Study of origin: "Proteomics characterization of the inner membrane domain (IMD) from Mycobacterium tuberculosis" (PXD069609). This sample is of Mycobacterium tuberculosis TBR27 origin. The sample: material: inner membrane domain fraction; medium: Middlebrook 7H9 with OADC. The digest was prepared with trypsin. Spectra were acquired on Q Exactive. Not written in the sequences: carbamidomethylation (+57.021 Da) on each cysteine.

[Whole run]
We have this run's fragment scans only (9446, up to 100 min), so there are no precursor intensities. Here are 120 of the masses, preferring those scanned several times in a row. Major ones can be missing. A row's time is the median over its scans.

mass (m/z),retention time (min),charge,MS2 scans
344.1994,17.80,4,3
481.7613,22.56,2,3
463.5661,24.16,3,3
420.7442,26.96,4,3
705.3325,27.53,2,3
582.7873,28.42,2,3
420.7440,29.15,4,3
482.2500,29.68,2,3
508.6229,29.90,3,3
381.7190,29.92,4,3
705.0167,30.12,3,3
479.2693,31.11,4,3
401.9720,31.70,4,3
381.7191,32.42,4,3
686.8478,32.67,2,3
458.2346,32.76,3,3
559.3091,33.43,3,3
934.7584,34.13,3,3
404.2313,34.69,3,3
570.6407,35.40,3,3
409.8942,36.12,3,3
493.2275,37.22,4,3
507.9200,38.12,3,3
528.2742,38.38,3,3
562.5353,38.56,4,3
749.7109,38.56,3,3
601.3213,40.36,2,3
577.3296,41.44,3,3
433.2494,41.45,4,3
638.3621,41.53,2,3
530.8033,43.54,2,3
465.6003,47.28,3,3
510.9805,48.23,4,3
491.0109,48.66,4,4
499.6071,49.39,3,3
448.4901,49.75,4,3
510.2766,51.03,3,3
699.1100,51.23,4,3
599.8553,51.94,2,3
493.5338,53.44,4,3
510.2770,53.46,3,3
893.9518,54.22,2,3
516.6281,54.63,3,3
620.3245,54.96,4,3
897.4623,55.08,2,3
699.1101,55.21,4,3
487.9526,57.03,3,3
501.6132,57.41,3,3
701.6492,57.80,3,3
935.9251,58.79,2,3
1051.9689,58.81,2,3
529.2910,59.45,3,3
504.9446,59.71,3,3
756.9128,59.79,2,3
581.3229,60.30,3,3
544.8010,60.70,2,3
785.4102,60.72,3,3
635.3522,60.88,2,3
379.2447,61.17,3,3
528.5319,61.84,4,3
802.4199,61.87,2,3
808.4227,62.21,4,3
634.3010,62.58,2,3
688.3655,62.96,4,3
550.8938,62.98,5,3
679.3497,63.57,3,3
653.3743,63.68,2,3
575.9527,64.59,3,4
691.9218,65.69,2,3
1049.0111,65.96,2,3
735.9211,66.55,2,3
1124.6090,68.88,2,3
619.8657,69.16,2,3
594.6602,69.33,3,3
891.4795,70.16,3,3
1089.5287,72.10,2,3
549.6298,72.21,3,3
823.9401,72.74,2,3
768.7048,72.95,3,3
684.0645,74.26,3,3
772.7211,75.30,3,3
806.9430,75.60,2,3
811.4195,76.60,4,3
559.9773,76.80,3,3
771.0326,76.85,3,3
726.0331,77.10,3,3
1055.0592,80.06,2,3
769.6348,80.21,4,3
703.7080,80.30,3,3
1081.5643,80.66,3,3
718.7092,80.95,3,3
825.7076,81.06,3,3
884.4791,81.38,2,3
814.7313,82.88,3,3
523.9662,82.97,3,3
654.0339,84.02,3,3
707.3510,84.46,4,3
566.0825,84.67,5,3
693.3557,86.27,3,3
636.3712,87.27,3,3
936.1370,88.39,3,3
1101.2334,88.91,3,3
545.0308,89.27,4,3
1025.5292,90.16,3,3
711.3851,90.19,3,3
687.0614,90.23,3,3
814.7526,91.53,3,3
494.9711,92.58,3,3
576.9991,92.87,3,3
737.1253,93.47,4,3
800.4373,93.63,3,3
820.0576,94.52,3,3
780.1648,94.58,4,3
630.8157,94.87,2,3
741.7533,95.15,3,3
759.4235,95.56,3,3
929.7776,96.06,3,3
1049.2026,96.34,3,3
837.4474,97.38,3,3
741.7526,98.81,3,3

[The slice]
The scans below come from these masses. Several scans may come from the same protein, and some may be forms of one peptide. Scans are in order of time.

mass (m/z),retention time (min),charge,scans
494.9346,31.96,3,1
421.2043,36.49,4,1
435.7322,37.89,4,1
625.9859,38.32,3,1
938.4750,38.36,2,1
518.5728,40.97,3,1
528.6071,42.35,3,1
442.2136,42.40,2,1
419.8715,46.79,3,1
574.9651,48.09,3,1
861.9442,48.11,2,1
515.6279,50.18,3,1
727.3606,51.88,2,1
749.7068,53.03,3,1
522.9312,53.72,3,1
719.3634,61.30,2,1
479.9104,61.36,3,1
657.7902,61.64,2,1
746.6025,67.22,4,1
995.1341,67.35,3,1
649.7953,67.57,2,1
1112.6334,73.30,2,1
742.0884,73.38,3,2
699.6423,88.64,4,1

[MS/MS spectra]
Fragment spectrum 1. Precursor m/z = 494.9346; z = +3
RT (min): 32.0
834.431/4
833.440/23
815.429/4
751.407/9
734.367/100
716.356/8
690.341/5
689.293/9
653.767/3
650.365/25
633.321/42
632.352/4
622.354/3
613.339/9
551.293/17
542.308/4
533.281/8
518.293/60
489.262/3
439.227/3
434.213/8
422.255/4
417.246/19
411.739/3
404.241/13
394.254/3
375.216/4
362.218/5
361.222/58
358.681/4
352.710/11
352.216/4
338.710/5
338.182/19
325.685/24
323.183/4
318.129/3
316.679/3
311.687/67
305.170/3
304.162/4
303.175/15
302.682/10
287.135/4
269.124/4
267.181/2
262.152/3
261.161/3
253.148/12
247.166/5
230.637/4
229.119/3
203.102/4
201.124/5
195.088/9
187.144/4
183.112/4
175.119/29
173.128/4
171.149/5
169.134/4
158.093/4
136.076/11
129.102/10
Peptide call: HGKVEVVTDTIER (0.99)
Matched peaks: 734.367 [y6], 518.293 [y4], 633.321 [y5], 175.119 [y1], 650.365 [b6], 325.685 [b6²⁺], 833.440 [y7], 417.246 [y3], 551.293 [b5], 404.241 [b4-H2O], 195.088 [b2], 716.356 [y6-H2O], 533.281 [b5-H2O], 201.124 [internal VT], 323.183 [b3], 358.681 [y6-H2O²⁺], 183.112 [internal VT-H2O], 834.431 [y7 isotope], 158.093 [y1-NH3], 375.216 [b7²⁺], 815.429 [y7-H2O], 304.162 [y2], 173.128 [internal VT-CO], 287.135 [y2-NH3], 422.255 [b4], 632.352 [b6-H2O], 318.129 [internal TDT], 489.262 [precursor-NH3³⁺], 305.170 [b3-H2O], 316.679 [b6-H2O²⁺], 229.119 [internal VE], 394.254 [a4]

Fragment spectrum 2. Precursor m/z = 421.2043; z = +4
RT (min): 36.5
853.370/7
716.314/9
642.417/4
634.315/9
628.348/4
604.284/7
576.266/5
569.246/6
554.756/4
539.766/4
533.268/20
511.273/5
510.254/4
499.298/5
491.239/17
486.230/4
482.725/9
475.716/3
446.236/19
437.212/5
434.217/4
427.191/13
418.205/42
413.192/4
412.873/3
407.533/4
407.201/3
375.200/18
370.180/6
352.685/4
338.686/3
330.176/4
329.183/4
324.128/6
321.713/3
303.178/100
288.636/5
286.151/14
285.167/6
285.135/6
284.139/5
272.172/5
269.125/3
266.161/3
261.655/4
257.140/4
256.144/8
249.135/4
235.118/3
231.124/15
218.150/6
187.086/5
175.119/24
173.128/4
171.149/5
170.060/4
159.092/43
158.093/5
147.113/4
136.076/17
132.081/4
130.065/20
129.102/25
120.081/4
Peptide call: KHFGPHYNPWDQR (0.99)
Matched peaks: 303.178 [y2], 159.092 [imm. W], 418.205 [y3], 175.119 [y1], 491.239 [b8²⁺], 136.076 [imm. Y], 286.151 [y2-NH3], 482.725 [b8-NH3²⁺], 256.144 [internal PW-CO], 604.284 [y4], 285.167 [y2-H2O], 285.135 [internal HF], 158.093 [y1-NH3], 284.139 [internal PW], 539.766 [b9²⁺], 120.081 [imm. F], 352.685 [b6²⁺], 257.140 [internal HF-CO], 434.217 [b7²⁺], 249.135 [b2-NH3], 235.118 [internal PH], 266.161 [b2]

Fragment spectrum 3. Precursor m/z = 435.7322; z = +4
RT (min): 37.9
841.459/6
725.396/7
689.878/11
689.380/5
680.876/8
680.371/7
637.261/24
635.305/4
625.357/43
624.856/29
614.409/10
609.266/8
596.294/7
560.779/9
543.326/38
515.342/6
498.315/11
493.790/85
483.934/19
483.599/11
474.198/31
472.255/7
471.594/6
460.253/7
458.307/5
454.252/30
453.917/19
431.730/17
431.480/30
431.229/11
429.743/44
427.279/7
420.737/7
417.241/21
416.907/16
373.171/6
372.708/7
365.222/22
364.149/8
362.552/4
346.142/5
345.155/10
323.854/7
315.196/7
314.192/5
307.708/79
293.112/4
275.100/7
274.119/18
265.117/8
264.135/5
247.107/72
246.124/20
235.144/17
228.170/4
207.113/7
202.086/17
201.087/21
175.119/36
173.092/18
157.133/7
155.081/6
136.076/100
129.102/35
Peptide call: QYAEYVKEDVAIRR (0.99)
Matched peaks: 136.076 [imm. Y], 493.790 [y8²⁺], 307.708 [y5²⁺], 429.743 [y7²⁺], 625.357 [y10²⁺ isotope], 543.326 [y9²⁺], 175.119 [y1], 474.198 [b4-H2O], 431.480 [precursor-NH3⁴⁺], 624.856 [y10²⁺], 637.261 [b5-H2O], 365.222 [y6²⁺], 201.087 [internal AE], 417.241 [y10³⁺ isotope], 483.934 [y12³⁺ isotope], 274.119 [b2-H2O], 173.092 [internal AE-CO], 431.730 [precursor-NH3⁴⁺ isotope], 416.907 [y10³⁺], 483.599 [y12³⁺], 431.229 [precursor-H2O⁴⁺], 498.315 [y4-NH3], 614.409 [y5], 345.155 [b3-H2O], 680.876 [y11-H2O²⁺ isotope], 265.117 [internal EY-CO], 364.149 [internal YAE], 420.737 [y7-H2O²⁺], 275.100 [b2-NH3], 680.371 [y11-H2O²⁺], 427.279 [y3-NH3], 841.459 [y7-NH3], 515.342 [y4], 373.171 [internal KED], 689.380 [y11²⁺], 314.192 [y2-NH3], 346.142 [b3-NH3], 264.135 [a2], 293.112 [internal EY], 228.170 [internal VK], 362.552 [y9³⁺]

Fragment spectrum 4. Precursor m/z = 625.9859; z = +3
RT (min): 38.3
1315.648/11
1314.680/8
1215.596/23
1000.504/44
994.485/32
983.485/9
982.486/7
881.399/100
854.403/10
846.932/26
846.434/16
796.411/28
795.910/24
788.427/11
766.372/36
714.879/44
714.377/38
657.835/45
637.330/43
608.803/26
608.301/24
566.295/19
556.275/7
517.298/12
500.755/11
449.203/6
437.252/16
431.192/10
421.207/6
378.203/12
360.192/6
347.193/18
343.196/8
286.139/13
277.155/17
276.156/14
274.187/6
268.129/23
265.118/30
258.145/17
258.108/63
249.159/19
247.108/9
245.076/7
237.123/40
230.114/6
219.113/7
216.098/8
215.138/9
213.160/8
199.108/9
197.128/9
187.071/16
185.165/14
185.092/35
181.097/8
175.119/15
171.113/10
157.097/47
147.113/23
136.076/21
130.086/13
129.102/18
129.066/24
Peptide call: SPTYIVSQPDRDGIAEK (0.99)
Matched peaks: 157.097 [a2], 657.835 [y12²⁺], 1000.504 [y9], 714.879 [y13²⁺ isotope], 237.123 [internal TY-CO], 714.377 [y13²⁺], 185.092 [b2], 265.118 [internal TY], 796.411 [y14²⁺ isotope], 846.932 [y15²⁺ isotope], 608.803 [y11²⁺ isotope], 795.910 [y14²⁺], 608.301 [y11²⁺], 268.129 [b3-H2O], 1215.596 [y11], 147.113 [y1], 136.076 [imm. Y], 249.159 [internal YI-CO], 347.193 [y3], 129.102 [y1-H2O], 258.145 [a3], 277.155 [internal YI], 846.434 [y15²⁺], 185.165 [internal IV-CO], 276.156 [y2], 286.139 [b3], 130.086 [y1-NH3], 517.298 [y5], 378.203 [internal TYI], 788.427 [y7], 500.755 [y9²⁺], 171.113 [internal GI], 431.192 [b4-H2O], 247.108 [internal TY-H2O], 199.108 [internal PT], 983.485 [y9-NH3], 213.160 [internal IV], 181.097 [internal PT-H2O], 216.098 [internal SQ], 982.486 [y9-H2O], 556.275 [y10-NH3²⁺], 421.207 [a4], 360.192 [internal TYI-H2O], 449.203 [b4]

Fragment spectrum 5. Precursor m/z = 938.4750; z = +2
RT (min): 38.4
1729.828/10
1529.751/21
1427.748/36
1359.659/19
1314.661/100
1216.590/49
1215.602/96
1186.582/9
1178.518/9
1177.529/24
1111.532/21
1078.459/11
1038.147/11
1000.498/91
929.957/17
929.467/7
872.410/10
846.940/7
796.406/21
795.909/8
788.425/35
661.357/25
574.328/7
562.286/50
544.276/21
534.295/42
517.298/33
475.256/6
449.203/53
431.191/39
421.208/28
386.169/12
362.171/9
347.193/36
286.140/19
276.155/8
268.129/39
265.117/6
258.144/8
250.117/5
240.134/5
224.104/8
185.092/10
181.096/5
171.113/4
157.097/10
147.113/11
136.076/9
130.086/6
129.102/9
The same neutral mass as scan 4, in a different charge state and at about the same time. Recurring here: scan 4's y1, y2, y3, y5, y7, y9, y11 and y14²⁺.
Peptide call: SPTYIVSQPDRDGIAEK (0.99)
Matched peaks: 1314.661 [y12], 1215.602 [y11], 1000.498 [y9], 449.203 [b4], 562.286 [b5], 1216.590 [y11 isotope], 534.295 [a5], 268.129 [b3-H2O], 431.191 [b4-H2O], 1427.748 [y13], 347.193 [y3], 788.425 [y7], 517.298 [y5], 421.208 [a4], 661.357 [b6], 544.276 [b5-H2O], 1111.532 [y10-NH3], 1529.751 [b14], 286.140 [b3], 1359.659 [b12], 929.957 [precursor-NH3²⁺], 147.113 [y1], 1729.828 [b16], 157.097 [a2], 185.092 [b2], 129.102 [y1-H2O], 136.076 [imm. Y], 362.171 [internal PTY], 258.144 [a3], 276.155 [y2], 795.909 [y14²⁺], 929.467 [precursor-H2O²⁺], 574.328 [internal PTYIV], 475.256 [internal PTYI], 130.086 [y1-NH3], 265.117 [internal TY], 171.113 [internal GI]

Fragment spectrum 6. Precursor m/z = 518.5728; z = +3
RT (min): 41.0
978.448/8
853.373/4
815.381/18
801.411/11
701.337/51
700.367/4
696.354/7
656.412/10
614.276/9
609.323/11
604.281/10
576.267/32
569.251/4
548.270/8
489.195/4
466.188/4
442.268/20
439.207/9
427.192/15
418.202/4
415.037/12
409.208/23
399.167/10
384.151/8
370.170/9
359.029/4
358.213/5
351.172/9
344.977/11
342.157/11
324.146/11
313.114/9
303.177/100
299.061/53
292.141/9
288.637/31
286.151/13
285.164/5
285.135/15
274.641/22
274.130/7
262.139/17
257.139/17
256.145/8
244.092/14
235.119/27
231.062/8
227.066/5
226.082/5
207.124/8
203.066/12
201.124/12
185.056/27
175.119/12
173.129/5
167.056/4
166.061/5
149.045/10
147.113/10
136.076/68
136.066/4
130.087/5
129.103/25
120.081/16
Against scan 2, the neutral mass is about 128.09 Da lighter. The peaks in common include that scan's y1, y2, y3 and y4. Moved by the same mass, divided by the ion's charge: that scan's b6²⁺ to 288.637 (b5²⁺ here), b7²⁺ to 370.170 (b6²⁺ here), b8²⁺ to 427.192 (b7²⁺ here).
Peptide call: HFGPHYNPWDQR (0.99)
Matched peaks: 303.177 [y2], 136.076 [imm. Y], 701.337 [y5], 576.267 [b5], 288.637 [b5²⁺], 235.119 [internal PH], 815.381 [y6], 257.139 [a2], 120.081 [imm. F], 285.135 [b2], 427.192 [b7²⁺], 244.092 [internal DQ], 286.151 [y2-NH3], 175.119 [y1], 342.157 [b3], 324.146 [b3-H2O], 604.281 [y4], 399.167 [internal PWD], 351.172 [y5²⁺], 439.207 [b4], 292.141 [internal GPH], 370.170 [b6²⁺], 207.124 [internal PH-CO], 548.270 [a5], 978.448 [y7], 285.164 [y2-H2O], 418.202 [y3], 853.373 [b7]

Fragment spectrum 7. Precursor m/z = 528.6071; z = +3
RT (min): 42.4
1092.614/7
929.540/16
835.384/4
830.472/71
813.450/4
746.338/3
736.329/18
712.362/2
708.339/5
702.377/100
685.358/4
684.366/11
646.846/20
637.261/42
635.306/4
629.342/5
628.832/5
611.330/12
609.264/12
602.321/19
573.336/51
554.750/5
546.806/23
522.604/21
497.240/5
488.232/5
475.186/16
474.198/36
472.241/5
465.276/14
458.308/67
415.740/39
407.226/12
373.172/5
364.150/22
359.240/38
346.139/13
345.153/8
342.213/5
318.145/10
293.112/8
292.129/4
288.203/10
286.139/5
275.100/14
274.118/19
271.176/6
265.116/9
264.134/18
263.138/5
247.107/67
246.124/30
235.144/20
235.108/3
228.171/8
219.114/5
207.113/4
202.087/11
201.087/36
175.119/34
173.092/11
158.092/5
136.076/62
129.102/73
Compared with scan 3, the neutral mass is about 156.10 Da lighter. Shared peaks include that scan's y1. Shifted by that mass, divided by the ion's charge: that scan's y4 to 359.240 (y3 here), y5 to 458.308 (y4 here), y8²⁺ to 415.740 (y7²⁺ here), y9²⁺ to 465.276 (y8²⁺ here), y10²⁺ to 546.806 (y9²⁺ here).
Peptide call: QYAEYVKEDVAIR (0.99)
Matched peaks: 702.377 [y6], 830.472 [y7], 458.308 [y4], 136.076 [imm. Y], 573.336 [y5], 637.261 [b5-H2O], 415.740 [y7²⁺], 359.240 [y3], 201.087 [internal AE], 474.198 [b4-H2O], 175.119 [y1], 546.806 [y9²⁺], 364.150 [internal YAE], 522.604 [precursor-H2O³⁺], 235.144 [internal YV-CO], 646.846 [y11²⁺], 602.321 [y10-H2O²⁺], 274.118 [b2-H2O], 736.329 [b6-H2O], 264.134 [a2], 929.540 [y8], 475.186 [b4-NH3], 275.100 [b2-NH3], 465.276 [y8²⁺], 346.139 [b3-NH3], 611.330 [y10²⁺], 407.226 [y7-NH3²⁺], 173.092 [internal AE-CO], 684.366 [y6-H2O], 202.087 [internal AE isotope], 288.203 [y2], 265.116 [internal EY-CO], 345.153 [b3-H2O], 293.112 [internal EY], 228.171 [internal VK], 1092.614 [y9], 271.176 [y2-NH3], 373.172 [internal KED], 497.240 [b8-H2O²⁺], 554.750 [b9-H2O²⁺], 263.138 [internal YV], 286.139 [internal DVA], 158.092 [y1-NH3], 472.241 [internal VKED], 342.213 [y3-NH3], 813.450 [y7-NH3], 292.129 [b2], 207.113 [internal YA-CO], 685.358 [y6-NH3], 235.108 [internal YA]

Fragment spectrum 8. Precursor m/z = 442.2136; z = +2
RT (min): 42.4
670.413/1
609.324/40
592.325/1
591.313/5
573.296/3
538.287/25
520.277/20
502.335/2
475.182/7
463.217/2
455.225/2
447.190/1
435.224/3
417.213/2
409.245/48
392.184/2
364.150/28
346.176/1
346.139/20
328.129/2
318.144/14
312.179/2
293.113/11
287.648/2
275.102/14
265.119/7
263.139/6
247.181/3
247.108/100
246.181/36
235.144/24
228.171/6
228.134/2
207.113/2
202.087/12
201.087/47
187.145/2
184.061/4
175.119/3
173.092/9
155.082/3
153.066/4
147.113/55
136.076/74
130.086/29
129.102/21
Peptide call: [-17.0265]-QYAEYVK (0.99)
Matched peaks: 247.108 [a2], 136.076 [imm. Y], 147.113 [y1], 409.245 [y3], 201.087 [internal AE], 609.324 [y5], 246.181 [y2], 130.086 [y1-NH3], 364.150 [internal YAE], 538.287 [y4], 235.144 [internal YV-CO], 129.102 [y1-H2O], 520.277 [y4-H2O], 346.139 [b3], 275.102 [b2], 318.144 [a3], 202.087 [internal AE isotope], 293.113 [internal EY], 173.092 [internal AE-CO], 475.182 [b4], 265.119 [internal EY-CO], 263.139 [internal YV], 228.171 [y2-H2O], 591.313 [y5-H2O], 247.181 [y2 isotope], 463.217 [internal AEYV], 392.184 [internal EYV], 328.129 [b3-H2O], 592.325 [y5-H2O isotope], 447.190 [a4]

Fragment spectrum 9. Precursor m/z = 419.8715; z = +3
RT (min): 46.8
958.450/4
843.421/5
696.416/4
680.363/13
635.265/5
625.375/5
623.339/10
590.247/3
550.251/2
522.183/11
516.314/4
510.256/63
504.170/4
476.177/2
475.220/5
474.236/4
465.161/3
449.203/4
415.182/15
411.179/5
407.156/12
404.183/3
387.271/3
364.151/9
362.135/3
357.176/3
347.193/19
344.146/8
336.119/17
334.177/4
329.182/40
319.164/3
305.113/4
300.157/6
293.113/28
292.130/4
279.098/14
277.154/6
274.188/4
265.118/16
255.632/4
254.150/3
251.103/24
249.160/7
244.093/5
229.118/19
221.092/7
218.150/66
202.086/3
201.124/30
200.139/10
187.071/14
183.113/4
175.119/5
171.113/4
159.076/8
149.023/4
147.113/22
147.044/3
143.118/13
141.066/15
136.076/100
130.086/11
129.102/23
Peptide call: ADIDYGLYEAK (0.99)
Matched peaks: 136.076 [imm. Y], 218.150 [y2], 510.256 [y4], 329.182 [y3-H2O], 201.124 [y2-NH3], 293.113 [internal YE], 251.103 [internal DY-CO], 129.102 [y1-H2O], 147.113 [y1], 347.193 [y3], 229.118 [internal DI], 336.119 [internal DYG], 265.118 [internal YE-CO], 415.182 [b4], 279.098 [internal DY], 187.071 [b2], 680.363 [y6], 143.118 [internal GL-CO], 130.086 [y1-NH3], 200.139 [y2-H2O], 623.339 [y5], 364.151 [internal YEA], 344.146 [internal DID], 159.076 [a2], 221.092 [internal YG], 249.160 [internal LY-CO], 300.157 [b3], 277.154 [internal LY], 635.265 [b6], 843.421 [y7], 334.177 [internal YGL], 449.203 [internal IDYG], 255.632 [y4²⁺], 958.450 [y8], 171.113 [internal GL]

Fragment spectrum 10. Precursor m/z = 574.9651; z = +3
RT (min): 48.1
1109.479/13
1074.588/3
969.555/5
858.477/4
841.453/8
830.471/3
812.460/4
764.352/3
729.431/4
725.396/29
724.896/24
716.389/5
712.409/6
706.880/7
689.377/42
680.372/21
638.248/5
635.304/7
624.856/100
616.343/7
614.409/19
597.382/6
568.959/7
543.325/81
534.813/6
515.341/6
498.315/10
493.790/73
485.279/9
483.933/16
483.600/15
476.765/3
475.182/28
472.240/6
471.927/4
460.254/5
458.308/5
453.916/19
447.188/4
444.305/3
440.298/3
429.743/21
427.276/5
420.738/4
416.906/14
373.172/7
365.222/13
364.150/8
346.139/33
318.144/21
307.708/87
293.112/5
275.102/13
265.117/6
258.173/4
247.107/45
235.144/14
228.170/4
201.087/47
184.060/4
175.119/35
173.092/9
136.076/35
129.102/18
Relative to scan 3, the neutral mass is about 17.03 Da lighter. The peaks in common include that scan's y5²⁺, y6²⁺, y7²⁺, y8²⁺, y9²⁺, y10²⁺, y11²⁺ and y12³⁺.
Peptide call: [-17.0265]-QYAEYVKEDVAIRR (0.99)
Matched peaks: 624.856 [y10²⁺], 307.708 [y5²⁺], 543.325 [y9²⁺], 493.790 [y8²⁺], 201.087 [internal AE], 247.107 [a2], 689.377 [y11²⁺], 175.119 [y1], 136.076 [imm. Y], 346.139 [b3], 725.396 [y12²⁺ isotope], 475.182 [b4], 724.896 [y12²⁺], 318.144 [a3], 680.372 [y11-H2O²⁺], 429.743 [y7²⁺], 614.409 [y5], 483.933 [y12³⁺ isotope], 483.600 [y12³⁺], 365.222 [y6²⁺], 275.102 [b2], 1109.479 [b9], 498.315 [y4-NH3], 485.279 [y8-NH3²⁺], 173.092 [internal AE-CO], 364.150 [internal YAE], 841.453 [y7-NH3], 616.343 [y10-NH3²⁺], 373.172 [internal KED], 568.959 [precursor-H2O³⁺], 515.341 [y4], 534.813 [y9-NH3²⁺], 265.117 [internal EY-CO], 472.240 [internal VKED], 712.409 [y6-NH3], 597.382 [y5-NH3], 638.248 [b5], 716.389 [y12-NH3²⁺], 427.276 [y3-NH3], 293.112 [internal EY], 969.555 [y8-NH3], 729.431 [y6], 447.188 [a4], 258.173 [y4²⁺], 858.477 [y7], 420.738 [y7-H2O²⁺], 228.170 [internal VK], 444.305 [y3], 440.298 [internal VAIR]

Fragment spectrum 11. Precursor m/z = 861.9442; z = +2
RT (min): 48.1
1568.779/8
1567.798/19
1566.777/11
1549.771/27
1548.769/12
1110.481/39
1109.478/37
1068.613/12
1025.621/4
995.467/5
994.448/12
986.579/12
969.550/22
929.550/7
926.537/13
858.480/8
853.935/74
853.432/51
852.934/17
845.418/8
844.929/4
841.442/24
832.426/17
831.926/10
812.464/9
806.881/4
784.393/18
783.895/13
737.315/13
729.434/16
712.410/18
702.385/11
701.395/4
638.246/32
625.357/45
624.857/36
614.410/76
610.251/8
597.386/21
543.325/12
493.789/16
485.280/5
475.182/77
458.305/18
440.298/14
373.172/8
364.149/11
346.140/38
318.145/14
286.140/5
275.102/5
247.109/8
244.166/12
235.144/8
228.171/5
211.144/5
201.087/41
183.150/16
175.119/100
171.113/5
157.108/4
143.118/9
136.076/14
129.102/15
The same neutral mass as scan 10, in a different charge state and at about the same time. The peaks in common include scan 10's b9, y1, y5, y6, y7, y8²⁺, y9²⁺ and y10²⁺.
Peptide call: [-17.0265]-QYAEYVKEDVAIRR (0.99)
Matched peaks: 175.119 [y1], 475.182 [b4], 614.410 [y5], 853.935 [precursor-NH3²⁺ isotope], 853.432 [precursor-NH3²⁺], 625.357 [y10²⁺ isotope], 201.087 [internal AE], 1110.481 [b9 isotope], 346.140 [b3], 1109.478 [b9], 624.857 [y10²⁺], 638.246 [b5], 969.550 [y8-NH3], 597.386 [y5-NH3], 712.410 [y6-NH3], 852.934 [precursor-H2O²⁺], 493.789 [y8²⁺], 729.434 [y6], 318.145 [a3], 136.076 [imm. Y], 440.298 [internal VAIR], 737.315 [b6], 986.579 [y8], 1068.613 [y9-NH3], 1548.769 [b13], 994.448 [b8], 543.325 [y9²⁺], 364.149 [internal YAE], 143.118 [internal VA-CO], 373.172 [internal KED], 858.480 [y7], 247.109 [a2], 610.251 [a5], 286.140 [internal DVA], 485.280 [y8-NH3²⁺], 228.171 [internal VK], 275.102 [b2], 171.113 [internal VA], 995.467 [b8 isotope], 157.108 [y1-H2O]

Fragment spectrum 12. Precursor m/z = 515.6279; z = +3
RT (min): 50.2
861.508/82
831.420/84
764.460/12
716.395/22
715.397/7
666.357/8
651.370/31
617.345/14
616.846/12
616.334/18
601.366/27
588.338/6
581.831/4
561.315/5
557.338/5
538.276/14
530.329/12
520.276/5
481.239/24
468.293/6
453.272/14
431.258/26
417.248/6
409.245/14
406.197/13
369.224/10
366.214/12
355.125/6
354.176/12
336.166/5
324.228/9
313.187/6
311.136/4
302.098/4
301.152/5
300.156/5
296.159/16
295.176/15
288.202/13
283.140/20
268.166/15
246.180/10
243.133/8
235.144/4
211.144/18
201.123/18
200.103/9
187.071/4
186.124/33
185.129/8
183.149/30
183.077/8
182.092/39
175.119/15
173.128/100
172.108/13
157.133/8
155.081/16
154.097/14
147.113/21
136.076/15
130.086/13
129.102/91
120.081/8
Peptide call: QAIADGKPILEYVK (0.99)
Matched peaks: 129.102 [y1-H2O], 861.508 [y7], 182.092 [b2-H2O], 651.370 [y5], 431.258 [y7²⁺], 481.239 [b5-H2O], 147.113 [y1], 616.334 [internal PILEY], 296.159 [b3-NH3], 136.076 [imm. Y], 295.176 [b3-H2O], 617.345 [y11²⁺ isotope], 409.245 [y3], 453.272 [internal PILE], 172.108 [a2], 130.086 [y1-NH3], 406.197 [internal LEY], 616.846 [y11²⁺], 366.214 [b4-H2O], 764.460 [y6], 246.180 [y2], 200.103 [b2], 324.228 [internal PIL], 666.357 [b7-H2O], 183.077 [b2-NH3], 715.397 [internal PILEYV], 313.187 [b3], 300.156 [internal IAD], 520.276 [y4-H2O], 301.152 [internal DGK]
Apparently also in the isolation window: SIDDALELR [z=2] - 175.119 [y1], 201.123 [b2], 288.202 [y2], 417.248 [y3], 530.329 [y4], 601.366 [y5], 716.395 [y6], 831.420 [y7]

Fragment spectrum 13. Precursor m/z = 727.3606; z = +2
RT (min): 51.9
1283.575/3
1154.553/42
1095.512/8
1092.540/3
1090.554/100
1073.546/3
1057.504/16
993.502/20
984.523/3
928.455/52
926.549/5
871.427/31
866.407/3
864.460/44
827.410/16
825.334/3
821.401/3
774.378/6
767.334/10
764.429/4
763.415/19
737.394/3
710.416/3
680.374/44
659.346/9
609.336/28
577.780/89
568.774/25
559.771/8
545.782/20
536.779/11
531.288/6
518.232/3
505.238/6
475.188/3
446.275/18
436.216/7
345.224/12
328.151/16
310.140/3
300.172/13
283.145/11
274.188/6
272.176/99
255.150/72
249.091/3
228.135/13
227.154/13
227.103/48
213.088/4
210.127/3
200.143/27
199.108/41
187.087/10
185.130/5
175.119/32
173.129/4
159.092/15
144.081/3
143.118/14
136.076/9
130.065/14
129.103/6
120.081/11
Peptide call: WLPETM[+15.9949]AYTAVR (0.99)
Matched peaks: 1090.554 [y10-CH4SO], 272.176 [a2], 577.780 [y10²⁺], 928.455 [y8], 227.103 [internal PE], 864.460 [y8-CH4SO], 680.374 [y6], 1154.553 [y10], 199.108 [internal PE-CO], 175.119 [y1], 609.336 [y5], 568.774 [y10-H2O²⁺], 545.782 [y10-CH4SO²⁺], 993.502 [y9-CH4SO], 763.415 [y7-CH4SO], 446.275 [y4], 827.410 [y7], 1057.504 [y9], 328.151 [internal PET], 159.092 [imm. W], 300.172 [b2], 345.224 [y3], 136.076 [imm. Y], 274.188 [y2], 764.429 [y7-CH4SO isotope], 310.140 [internal PET-H2O], 475.188 [internal PETM[+15.9949]], 249.091 [internal TM[+15.9949]]

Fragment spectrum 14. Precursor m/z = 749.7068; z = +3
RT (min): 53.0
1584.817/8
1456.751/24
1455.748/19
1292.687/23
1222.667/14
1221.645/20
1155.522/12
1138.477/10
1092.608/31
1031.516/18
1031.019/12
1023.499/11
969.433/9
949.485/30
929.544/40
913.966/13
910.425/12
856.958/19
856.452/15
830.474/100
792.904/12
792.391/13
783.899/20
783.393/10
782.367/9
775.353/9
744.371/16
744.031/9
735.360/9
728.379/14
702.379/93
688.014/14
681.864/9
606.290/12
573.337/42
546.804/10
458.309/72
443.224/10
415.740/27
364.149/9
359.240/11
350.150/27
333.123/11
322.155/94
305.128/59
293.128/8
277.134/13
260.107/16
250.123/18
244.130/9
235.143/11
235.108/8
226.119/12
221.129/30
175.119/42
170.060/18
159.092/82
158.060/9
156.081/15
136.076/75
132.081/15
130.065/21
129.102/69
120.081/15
Relative to scan 7, the neutral mass is about 663.30 Da heavier. Shared peaks include that scan's y4, y5, y6, y7, y7²⁺, y8, y9 and y9²⁺.
Peptide call: WYADKQYAEYVKEDVAIR (0.99)
Matched peaks: 830.474 [y7], 322.155 [a2], 702.379 [y6], 159.092 [imm. W], 136.076 [imm. Y], 458.309 [y4], 175.119 [y1], 573.337 [y5], 929.544 [y8], 1092.608 [y9], 949.485 [y16²⁺], 350.150 [b2], 415.740 [y7²⁺], 1456.751 [y12 isotope], 1292.687 [y11], 1221.645 [y10], 783.899 [y13-NH3²⁺], 1455.748 [y12], 856.958 [y14²⁺ isotope], 1031.516 [y17²⁺ isotope], 744.371 [precursor-NH3³⁺ isotope], 856.452 [y14²⁺], 728.379 [y12²⁺], 1222.667 [y10 isotope], 913.966 [y15²⁺], 1031.019 [y17²⁺], 359.240 [y3], 546.804 [y9²⁺], 443.224 [internal ADKQ], 1138.477 [b9-NH3], 364.149 [internal YAE], 744.031 [precursor-NH3³⁺], 244.130 [internal DK], 235.108 [internal YA]

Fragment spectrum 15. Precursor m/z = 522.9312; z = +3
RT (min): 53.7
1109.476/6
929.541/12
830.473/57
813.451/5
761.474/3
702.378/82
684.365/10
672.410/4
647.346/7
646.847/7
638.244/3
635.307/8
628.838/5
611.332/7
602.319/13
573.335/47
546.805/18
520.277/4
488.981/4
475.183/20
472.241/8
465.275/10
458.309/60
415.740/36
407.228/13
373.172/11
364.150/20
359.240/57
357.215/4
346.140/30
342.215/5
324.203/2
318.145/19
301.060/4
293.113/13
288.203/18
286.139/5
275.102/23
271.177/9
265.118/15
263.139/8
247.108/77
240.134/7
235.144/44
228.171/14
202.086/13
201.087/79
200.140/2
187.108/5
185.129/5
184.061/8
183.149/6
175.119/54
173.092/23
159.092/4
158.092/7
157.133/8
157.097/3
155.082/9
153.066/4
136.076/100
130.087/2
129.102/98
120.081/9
Relative to scan 7, the neutral mass is about 17.03 Da lighter. Shared peaks include that scan's y6, y7, y7²⁺, y8, y8²⁺, y9²⁺, y10²⁺ and y11²⁺. Shifted by that mass: scan 7's b2 to 275.102.
Peptide call: [-17.0265]-QYAEYVKEDVAIR (0.99)
Matched peaks: 136.076 [imm. Y], 702.378 [y6], 201.087 [internal AE], 247.108 [a2], 458.309 [y4], 830.473 [y7], 359.240 [y3], 175.119 [y1], 573.335 [y5], 235.144 [internal YV-CO], 415.740 [y7²⁺], 346.140 [b3], 173.092 [internal AE-CO], 275.102 [b2], 475.183 [b4], 364.150 [internal YAE], 318.145 [a3], 288.203 [y2], 546.805 [y9²⁺], 265.118 [internal EY-CO], 228.171 [internal VK], 293.113 [internal EY], 202.086 [internal AE isotope], 407.228 [y7-NH3²⁺], 602.319 [y10-H2O²⁺], 929.541 [y8], 373.172 [internal KED], 465.275 [y8²⁺], 684.365 [y6-H2O], 271.177 [y2-NH3], 263.139 [internal YV], 157.133 [internal AI-CO], 472.241 [internal VKED], 611.332 [y10²⁺], 158.092 [y1-NH3], 647.346 [y11²⁺ isotope], 646.847 [y11²⁺], 1109.476 [b9], 342.215 [y3-NH3], 185.129 [internal AI], 286.139 [internal DVA], 813.451 [y7-NH3], 520.277 [internal EYVK], 357.215 [internal VKE], 638.244 [b5]

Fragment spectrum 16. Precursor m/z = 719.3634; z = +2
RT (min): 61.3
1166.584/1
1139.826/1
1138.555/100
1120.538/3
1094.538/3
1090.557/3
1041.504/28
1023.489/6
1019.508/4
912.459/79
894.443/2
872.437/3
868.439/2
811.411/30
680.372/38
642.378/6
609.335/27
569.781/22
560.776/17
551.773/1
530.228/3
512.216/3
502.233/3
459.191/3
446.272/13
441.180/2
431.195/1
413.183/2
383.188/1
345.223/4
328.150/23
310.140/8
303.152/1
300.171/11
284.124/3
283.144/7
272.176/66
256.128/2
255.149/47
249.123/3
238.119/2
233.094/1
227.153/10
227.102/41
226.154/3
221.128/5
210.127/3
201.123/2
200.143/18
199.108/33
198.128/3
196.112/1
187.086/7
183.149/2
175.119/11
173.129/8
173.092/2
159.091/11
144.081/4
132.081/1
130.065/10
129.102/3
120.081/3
Against scan 13, this peptide measures about 15.99 Da lighter. Recurring here: that scan's b2, y1, y3, y4, y5 and y6. Moved by the same mass, divided by the ion's charge: that scan's y7 to 811.411, y8 to 912.459, y9 to 1041.504, y10 to 1138.555, y10²⁺ to 569.781.
Peptide call: WLPETMAYTAVR (0.99)
Matched peaks: 1138.555 [y10], 912.459 [y8], 272.176 [a2], 227.102 [internal PE], 680.372 [y6], 199.108 [internal PE-CO], 811.411 [y7], 1041.504 [y9], 609.335 [y5], 328.150 [internal PET], 569.781 [y10²⁺], 560.776 [y10-H2O²⁺], 446.272 [y4], 159.091 [imm. W], 175.119 [y1], 300.171 [b2], 310.140 [internal PET-H2O], 1023.489 [y9-H2O], 345.223 [y3], 530.228 [internal PETMA], 459.191 [internal PETM], 1120.538 [y10-H2O], 894.443 [y8-H2O], 173.092 [internal TA], 233.094 [internal TM]

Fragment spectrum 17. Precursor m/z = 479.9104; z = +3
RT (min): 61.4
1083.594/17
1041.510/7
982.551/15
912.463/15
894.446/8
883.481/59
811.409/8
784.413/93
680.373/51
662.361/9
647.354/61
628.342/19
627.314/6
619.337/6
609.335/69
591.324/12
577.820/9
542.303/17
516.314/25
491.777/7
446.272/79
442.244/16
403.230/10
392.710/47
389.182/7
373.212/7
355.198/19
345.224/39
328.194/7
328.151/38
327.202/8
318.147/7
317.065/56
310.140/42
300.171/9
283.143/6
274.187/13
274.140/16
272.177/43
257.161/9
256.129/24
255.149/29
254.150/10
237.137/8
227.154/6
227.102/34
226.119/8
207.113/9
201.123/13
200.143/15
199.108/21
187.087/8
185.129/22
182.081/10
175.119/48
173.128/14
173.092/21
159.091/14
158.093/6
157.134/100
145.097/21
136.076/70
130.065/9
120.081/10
The same neutral mass as scan 16, at another charge and at about the same time. The peaks in common include that scan's y1, y3, y4, y5, y6, y7, y8 and y9.
Peptide call: WLPETMAYTAVR (0.99)
Matched peaks: 446.272 [y4], 136.076 [imm. Y], 609.335 [y5], 680.373 [y6], 175.119 [y1], 272.177 [a2], 310.140 [internal PET-H2O], 345.224 [y3], 328.151 [internal PET], 912.463 [y8], 159.091 [imm. W], 274.187 [y2], 591.324 [y5-H2O], 257.161 [y2-NH3], 300.171 [b2], 662.361 [y6-H2O], 811.409 [y7], 894.446 [y8-H2O], 1041.510 [y9], 328.194 [y3-NH3], 158.093 [y1-NH3], 627.314 [b5]
Apparently also in the isolation window: AITATVVHMLVER [z=3] - 185.129 [b2], 403.230 [y3], 516.314 [y4], 647.354 [y5], 784.413 [y6], 883.481 [y7], 982.551 [y8], 1083.594 [y9]

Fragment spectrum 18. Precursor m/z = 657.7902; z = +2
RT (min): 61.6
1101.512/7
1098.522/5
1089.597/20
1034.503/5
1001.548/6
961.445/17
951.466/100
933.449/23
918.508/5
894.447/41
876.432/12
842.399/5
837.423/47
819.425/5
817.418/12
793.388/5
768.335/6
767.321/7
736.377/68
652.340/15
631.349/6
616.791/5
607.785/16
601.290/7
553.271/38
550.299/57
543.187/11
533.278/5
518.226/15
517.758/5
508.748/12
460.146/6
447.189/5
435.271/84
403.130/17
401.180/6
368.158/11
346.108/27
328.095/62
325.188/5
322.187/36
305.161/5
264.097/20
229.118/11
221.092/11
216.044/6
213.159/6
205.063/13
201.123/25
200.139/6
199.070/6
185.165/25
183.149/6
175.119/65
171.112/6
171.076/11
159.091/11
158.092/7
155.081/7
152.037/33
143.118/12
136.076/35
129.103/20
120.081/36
Peptide call: ESM[+15.9949]GGTWDLFR (0.99)
Matched peaks: 951.466 [y8], 435.271 [y3], 736.377 [y5], 175.119 [y1], 550.299 [y4], 837.423 [y6], 894.447 [y7], 322.187 [y2], 120.081 [imm. F], 346.108 [b3-H2O], 201.123 [internal DL-CO], 933.449 [y8-H2O], 403.130 [b4-H2O], 205.063 [internal M[+15.9949]G], 876.432 [y7-H2O], 229.118 [internal DL], 159.091 [imm. W], 158.092 [y1-NH3], 460.146 [b5-H2O], 199.070 [b2-H2O], 305.161 [y2-NH3], 1034.503 [y9-CH4SO]

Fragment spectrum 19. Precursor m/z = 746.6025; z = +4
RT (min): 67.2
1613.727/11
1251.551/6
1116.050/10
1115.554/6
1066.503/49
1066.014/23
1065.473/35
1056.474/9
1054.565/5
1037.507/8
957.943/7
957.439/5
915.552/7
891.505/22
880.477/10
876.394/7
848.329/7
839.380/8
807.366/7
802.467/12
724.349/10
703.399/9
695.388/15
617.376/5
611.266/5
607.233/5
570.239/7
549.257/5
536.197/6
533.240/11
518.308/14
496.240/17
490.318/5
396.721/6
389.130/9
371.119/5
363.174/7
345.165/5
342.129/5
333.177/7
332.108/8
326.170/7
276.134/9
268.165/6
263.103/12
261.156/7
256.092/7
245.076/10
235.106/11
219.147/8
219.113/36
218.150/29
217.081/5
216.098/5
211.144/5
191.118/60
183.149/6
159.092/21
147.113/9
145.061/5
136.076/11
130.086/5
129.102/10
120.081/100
Peptide call: FAGSEDFVGPIIHPQHWPEDLDYDAK (0.99)
Matched peaks: 120.081 [imm. F], 191.118 [a2], 1066.503 [y18²⁺ isotope], 219.113 [b2], 1065.473 [y9], 218.150 [y2], 1066.014 [y18²⁺], 159.092 [imm. W], 496.240 [y4], 263.103 [internal DF], 136.076 [imm. Y], 533.240 [y9²⁺], 1613.727 [y13], 235.106 [internal DF-CO], 1116.050 [y19²⁺ isotope], 245.076 [internal ED], 129.102 [y1-H2O], 724.349 [y6], 276.134 [b3], 147.113 [y1], 389.130 [internal GSED], 332.108 [internal SED], 839.380 [y7], 1037.507 [y17²⁺], 333.177 [y3], 570.239 [internal PEDLD], 363.174 [internal HPQ], 807.366 [y13²⁺], 268.165 [internal GPI], 1115.554 [y19²⁺], 183.149 [internal PI-CO], 1251.551 [y10], 549.257 [internal PQHW], 211.144 [internal PI], 217.081 [internal SE], 611.266 [y5], 342.129 [internal PED], 145.061 [internal GS], 130.086 [y1-NH3], 607.233 [b6], 216.098 [internal AGS]

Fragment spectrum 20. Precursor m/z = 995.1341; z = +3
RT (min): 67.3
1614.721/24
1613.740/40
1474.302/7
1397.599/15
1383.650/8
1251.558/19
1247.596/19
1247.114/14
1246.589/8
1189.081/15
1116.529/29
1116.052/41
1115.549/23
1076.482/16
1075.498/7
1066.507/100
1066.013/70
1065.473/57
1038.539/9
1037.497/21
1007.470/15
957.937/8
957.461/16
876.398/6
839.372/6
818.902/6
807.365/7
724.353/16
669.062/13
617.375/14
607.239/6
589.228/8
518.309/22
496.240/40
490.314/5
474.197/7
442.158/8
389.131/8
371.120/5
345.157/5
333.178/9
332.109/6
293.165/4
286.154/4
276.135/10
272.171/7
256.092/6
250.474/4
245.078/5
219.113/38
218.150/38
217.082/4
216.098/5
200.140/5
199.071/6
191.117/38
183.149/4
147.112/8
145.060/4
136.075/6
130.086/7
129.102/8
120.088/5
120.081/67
Same neutral mass as scan 19, at another charge and at about the same time. Recurring here: that scan's y7, y9, y10, y13, y13²⁺, y17²⁺, y18²⁺ and y19²⁺.
Peptide call: FAGSEDFVGPIIHPQHWPEDLDYDAK (0.99)
Matched peaks: 1066.507 [y18²⁺ isotope], 1066.013 [y18²⁺], 120.081 [imm. F], 1065.473 [y9], 1116.052 [y19²⁺ isotope], 496.240 [y4], 1613.740 [y13], 219.113 [b2], 191.117 [a2], 218.150 [y2], 1614.721 [y13 isotope], 1115.549 [y19²⁺], 1037.497 [y17²⁺], 1251.558 [y10], 724.353 [y6], 1189.081 [y20²⁺], 276.135 [b3], 333.178 [y3], 147.112 [y1], 1246.589 [y21²⁺], 589.228 [b6-H2O], 1383.650 [b24²⁺], 129.102 [y1-H2O], 389.131 [internal GSED], 807.365 [y13²⁺], 474.197 [b5-H2O], 130.086 [y1-NH3], 332.109 [internal SED], 199.071 [internal SE-H2O], 839.372 [y7], 607.239 [b6], 136.075 [imm. Y], 216.098 [internal AGS], 245.078 [internal ED], 345.157 [b4-H2O], 200.140 [y2-H2O], 145.060 [internal GS], 217.082 [internal SE]

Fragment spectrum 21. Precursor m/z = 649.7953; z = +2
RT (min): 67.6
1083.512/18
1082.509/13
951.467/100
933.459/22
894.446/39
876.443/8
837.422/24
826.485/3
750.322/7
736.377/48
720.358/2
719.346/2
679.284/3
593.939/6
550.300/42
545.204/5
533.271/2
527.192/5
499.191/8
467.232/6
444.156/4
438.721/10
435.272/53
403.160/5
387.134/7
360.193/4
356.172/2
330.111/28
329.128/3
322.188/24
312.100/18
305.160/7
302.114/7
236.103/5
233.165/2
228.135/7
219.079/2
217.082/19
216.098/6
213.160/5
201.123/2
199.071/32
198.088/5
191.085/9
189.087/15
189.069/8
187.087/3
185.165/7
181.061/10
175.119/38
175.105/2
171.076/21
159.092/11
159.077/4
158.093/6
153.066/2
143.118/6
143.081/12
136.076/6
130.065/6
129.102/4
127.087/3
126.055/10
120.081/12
Relative to scan 18, this peptide measures about 15.99 Da lighter. Shared peaks include scan 18's y1, y2, y3, y4, y5, y6, y7 and y8.
Peptide call: ESMGGTWDLFR (0.99)
Matched peaks: 951.467 [y8], 435.272 [y3], 736.377 [y5], 550.300 [y4], 894.446 [y7], 175.119 [y1], 199.071 [b2-H2O], 330.111 [b3-H2O], 322.188 [y2], 837.422 [y6], 933.459 [y8-H2O], 217.082 [b2], 189.087 [a2], 1082.509 [y9], 120.081 [imm. F], 159.092 [imm. W], 438.721 [y7-H2O²⁺], 191.085 [internal SM-CO], 876.443 [y7-H2O], 189.069 [internal MG], 305.160 [y2-NH3], 302.114 [internal WD], 387.134 [b4-H2O], 467.232 [y8-H2O²⁺], 158.093 [y1-NH3], 216.098 [internal GGT], 545.204 [b6-H2O], 198.088 [internal GGT-H2O], 403.160 [internal TWD], 444.156 [b5-H2O], 159.077 [internal GT], 533.271 [y4-NH3], 719.346 [y5-NH3], 219.079 [internal SM]

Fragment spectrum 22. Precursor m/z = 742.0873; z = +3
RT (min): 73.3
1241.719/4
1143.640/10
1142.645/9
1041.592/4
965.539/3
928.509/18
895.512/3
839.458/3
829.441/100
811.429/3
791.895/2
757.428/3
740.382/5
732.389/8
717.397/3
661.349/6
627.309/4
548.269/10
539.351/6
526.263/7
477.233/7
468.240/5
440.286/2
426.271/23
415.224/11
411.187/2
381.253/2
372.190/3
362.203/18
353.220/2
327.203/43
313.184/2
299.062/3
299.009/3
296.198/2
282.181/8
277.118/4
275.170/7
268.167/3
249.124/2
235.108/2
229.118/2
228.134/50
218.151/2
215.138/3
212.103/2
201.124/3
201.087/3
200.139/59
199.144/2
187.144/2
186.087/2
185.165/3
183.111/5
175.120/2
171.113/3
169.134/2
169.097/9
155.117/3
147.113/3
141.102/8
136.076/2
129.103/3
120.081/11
Peptide call: NIVVIGSGATAVTLVPALADSGAK (0.99)
Matched peaks: 829.441 [y9], 200.139 [a2], 228.134 [b2], 327.203 [b3], 426.271 [b4], 928.509 [y10], 362.203 [y4], 415.224 [y9²⁺], 1143.640 [y12 isotope], 548.269 [y6], 169.097 [internal PA], 1142.645 [y12], 141.102 [internal PA-CO], 732.389 [y8], 282.181 [internal PAL], 275.170 [y3], 477.233 [y5], 661.349 [y7], 539.351 [b5], 468.240 [internal PALAD], 1241.719 [y13], 1041.592 [y11], 965.539 [b11-H2O], 215.138 [internal TL], 147.113 [y1], 201.124 [y2-NH3], 129.103 [y1-H2O], 268.167 [internal VPA], 811.429 [y9-H2O], 171.113 [internal IG], 199.144 [internal VV], 353.220 [internal PALA], 187.144 [internal TL-CO], 381.253 [internal LVPA], 218.151 [y2]

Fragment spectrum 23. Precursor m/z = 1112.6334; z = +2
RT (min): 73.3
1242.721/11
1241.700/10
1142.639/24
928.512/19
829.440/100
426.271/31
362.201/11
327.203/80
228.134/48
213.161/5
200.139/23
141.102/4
The same neutral mass as scan 22, at another charge and at about the same time. Shared peaks include scan 22's b2, b3, b4, y4, y9, y10, y12 and y13.
Peptide call: NIVVIGSGATAVTLVPALADSGAK (0.90)
Matched peaks: 829.440 [y9], 327.203 [b3], 228.134 [b2], 426.271 [b4], 1142.639 [y12], 200.139 [a2], 928.512 [y10], 1242.721 [y13 isotope], 362.201 [y4], 1241.700 [y13], 213.161 [internal IV]

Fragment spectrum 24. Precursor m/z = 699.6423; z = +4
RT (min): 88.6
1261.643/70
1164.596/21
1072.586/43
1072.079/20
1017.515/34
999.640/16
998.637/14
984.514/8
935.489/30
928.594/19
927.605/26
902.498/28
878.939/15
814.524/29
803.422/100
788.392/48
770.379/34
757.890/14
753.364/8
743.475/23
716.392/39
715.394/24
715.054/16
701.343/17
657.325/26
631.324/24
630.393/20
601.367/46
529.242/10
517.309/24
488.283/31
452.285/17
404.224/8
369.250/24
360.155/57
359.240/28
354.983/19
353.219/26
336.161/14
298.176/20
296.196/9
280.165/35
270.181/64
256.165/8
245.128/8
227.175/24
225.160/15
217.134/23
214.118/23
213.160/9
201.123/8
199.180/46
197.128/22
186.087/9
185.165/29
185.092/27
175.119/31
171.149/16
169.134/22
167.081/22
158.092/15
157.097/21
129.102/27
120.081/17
Peptide call: GVLVVNAPTSNIHSAAEHALALLLAASR (0.90)
Matched peaks: 270.181 [b3], 1072.586 [y21²⁺ isotope], 175.119 [y1], 129.102 [a2], 927.605 [y9], 369.250 [b4], 517.309 [y5], 715.394 [y21³⁺ isotope], 743.475 [y7], 157.097 [b2], 630.393 [y6], 1072.079 [y21²⁺], 928.594 [y9 isotope], 999.640 [y10 isotope], 715.054 [y21³⁺], 158.092 [y1-NH3], 998.637 [y10], 404.224 [y4], 245.128 [y2-NH3], 256.165 [internal ALA]
Apparently also in the isolation window: FTGANPTVPVVGVPSLPFDVSDLEALR [z=4] - 359.240 [y3], 488.283 [y4], 601.367 [y5], 716.392 [y6], 788.392 [b8], 803.422 [y7], 902.498 [y8], 984.514 [b10], 1017.515 [y9], 1164.596 [y10], 1261.643 [y11]

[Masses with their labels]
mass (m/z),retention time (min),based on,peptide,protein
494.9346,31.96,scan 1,HGKVEVVTDTIER,ethA
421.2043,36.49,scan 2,KHFGPHYNPWDQR,ethA
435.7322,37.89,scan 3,QYAEYVKEDVAIRR,rpsC
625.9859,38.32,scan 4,SPTYIVSQPDRDGIAEK,ethA
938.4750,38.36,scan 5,SPTYIVSQPDRDGIAEK,ethA
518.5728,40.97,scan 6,HFGPHYNPWDQR,ethA
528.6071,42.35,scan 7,QYAEYVKEDVAIR,rpsC
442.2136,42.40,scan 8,[-17.0265]-QYAEYVK,rpsC
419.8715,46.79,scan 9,ADIDYGLYEAK,rpsC
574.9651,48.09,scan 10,[-17.0265]-QYAEYVKEDVAIRR,rpsC
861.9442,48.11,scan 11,[-17.0265]-QYAEYVKEDVAIRR,rpsC
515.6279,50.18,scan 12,QAIADGKPILEYVK,ethA
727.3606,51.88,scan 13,WLPETM[+15.9949]AYTAVR,ethA
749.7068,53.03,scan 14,WYADKQYAEYVKEDVAIR,rpsC
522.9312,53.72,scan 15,[-17.0265]-QYAEYVKEDVAIR,rpsC
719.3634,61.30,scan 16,WLPETMAYTAVR,ethA
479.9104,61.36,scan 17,WLPETMAYTAVR,ethA
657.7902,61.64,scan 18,ESM[+15.9949]GGTWDLFR,ethA
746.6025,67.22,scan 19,FAGSEDFVGPIIHPQHWPEDLDYDAK,ethA
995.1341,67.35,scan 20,FAGSEDFVGPIIHPQHWPEDLDYDAK,ethA
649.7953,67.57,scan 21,ESMGGTWDLFR,ethA
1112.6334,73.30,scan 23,NIVVIGSGATAVTLVPALADSGAK,ethA
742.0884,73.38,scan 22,NIVVIGSGATAVTLVPALADSGAK,ethA
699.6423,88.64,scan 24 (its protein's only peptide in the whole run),GVLVVNAPTSNIHSAAEHALALLLAASR,serA (rests on one peptide)

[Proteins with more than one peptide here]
- Scans 1, 2, 4, 5, 6, 12, 13, 16, 17, 18, 19, 20, 21, 22 and 23: 9 peptides of FAD-containing monooxygenase EthA (ethA, P9WNF9). These scans cover residues 39-49, 73-86, 151-200, 208-224, 228-239, 280-292 and 307-319 of its 489 residues.
- Scans 3, 7, 8, 9, 10, 11, 14 and 15: 5 peptides of Small ribosomal subunit protein uS3 (rpsC, P9WH37). These scans cover residues 22-40 and 180-190 of its 274 residues.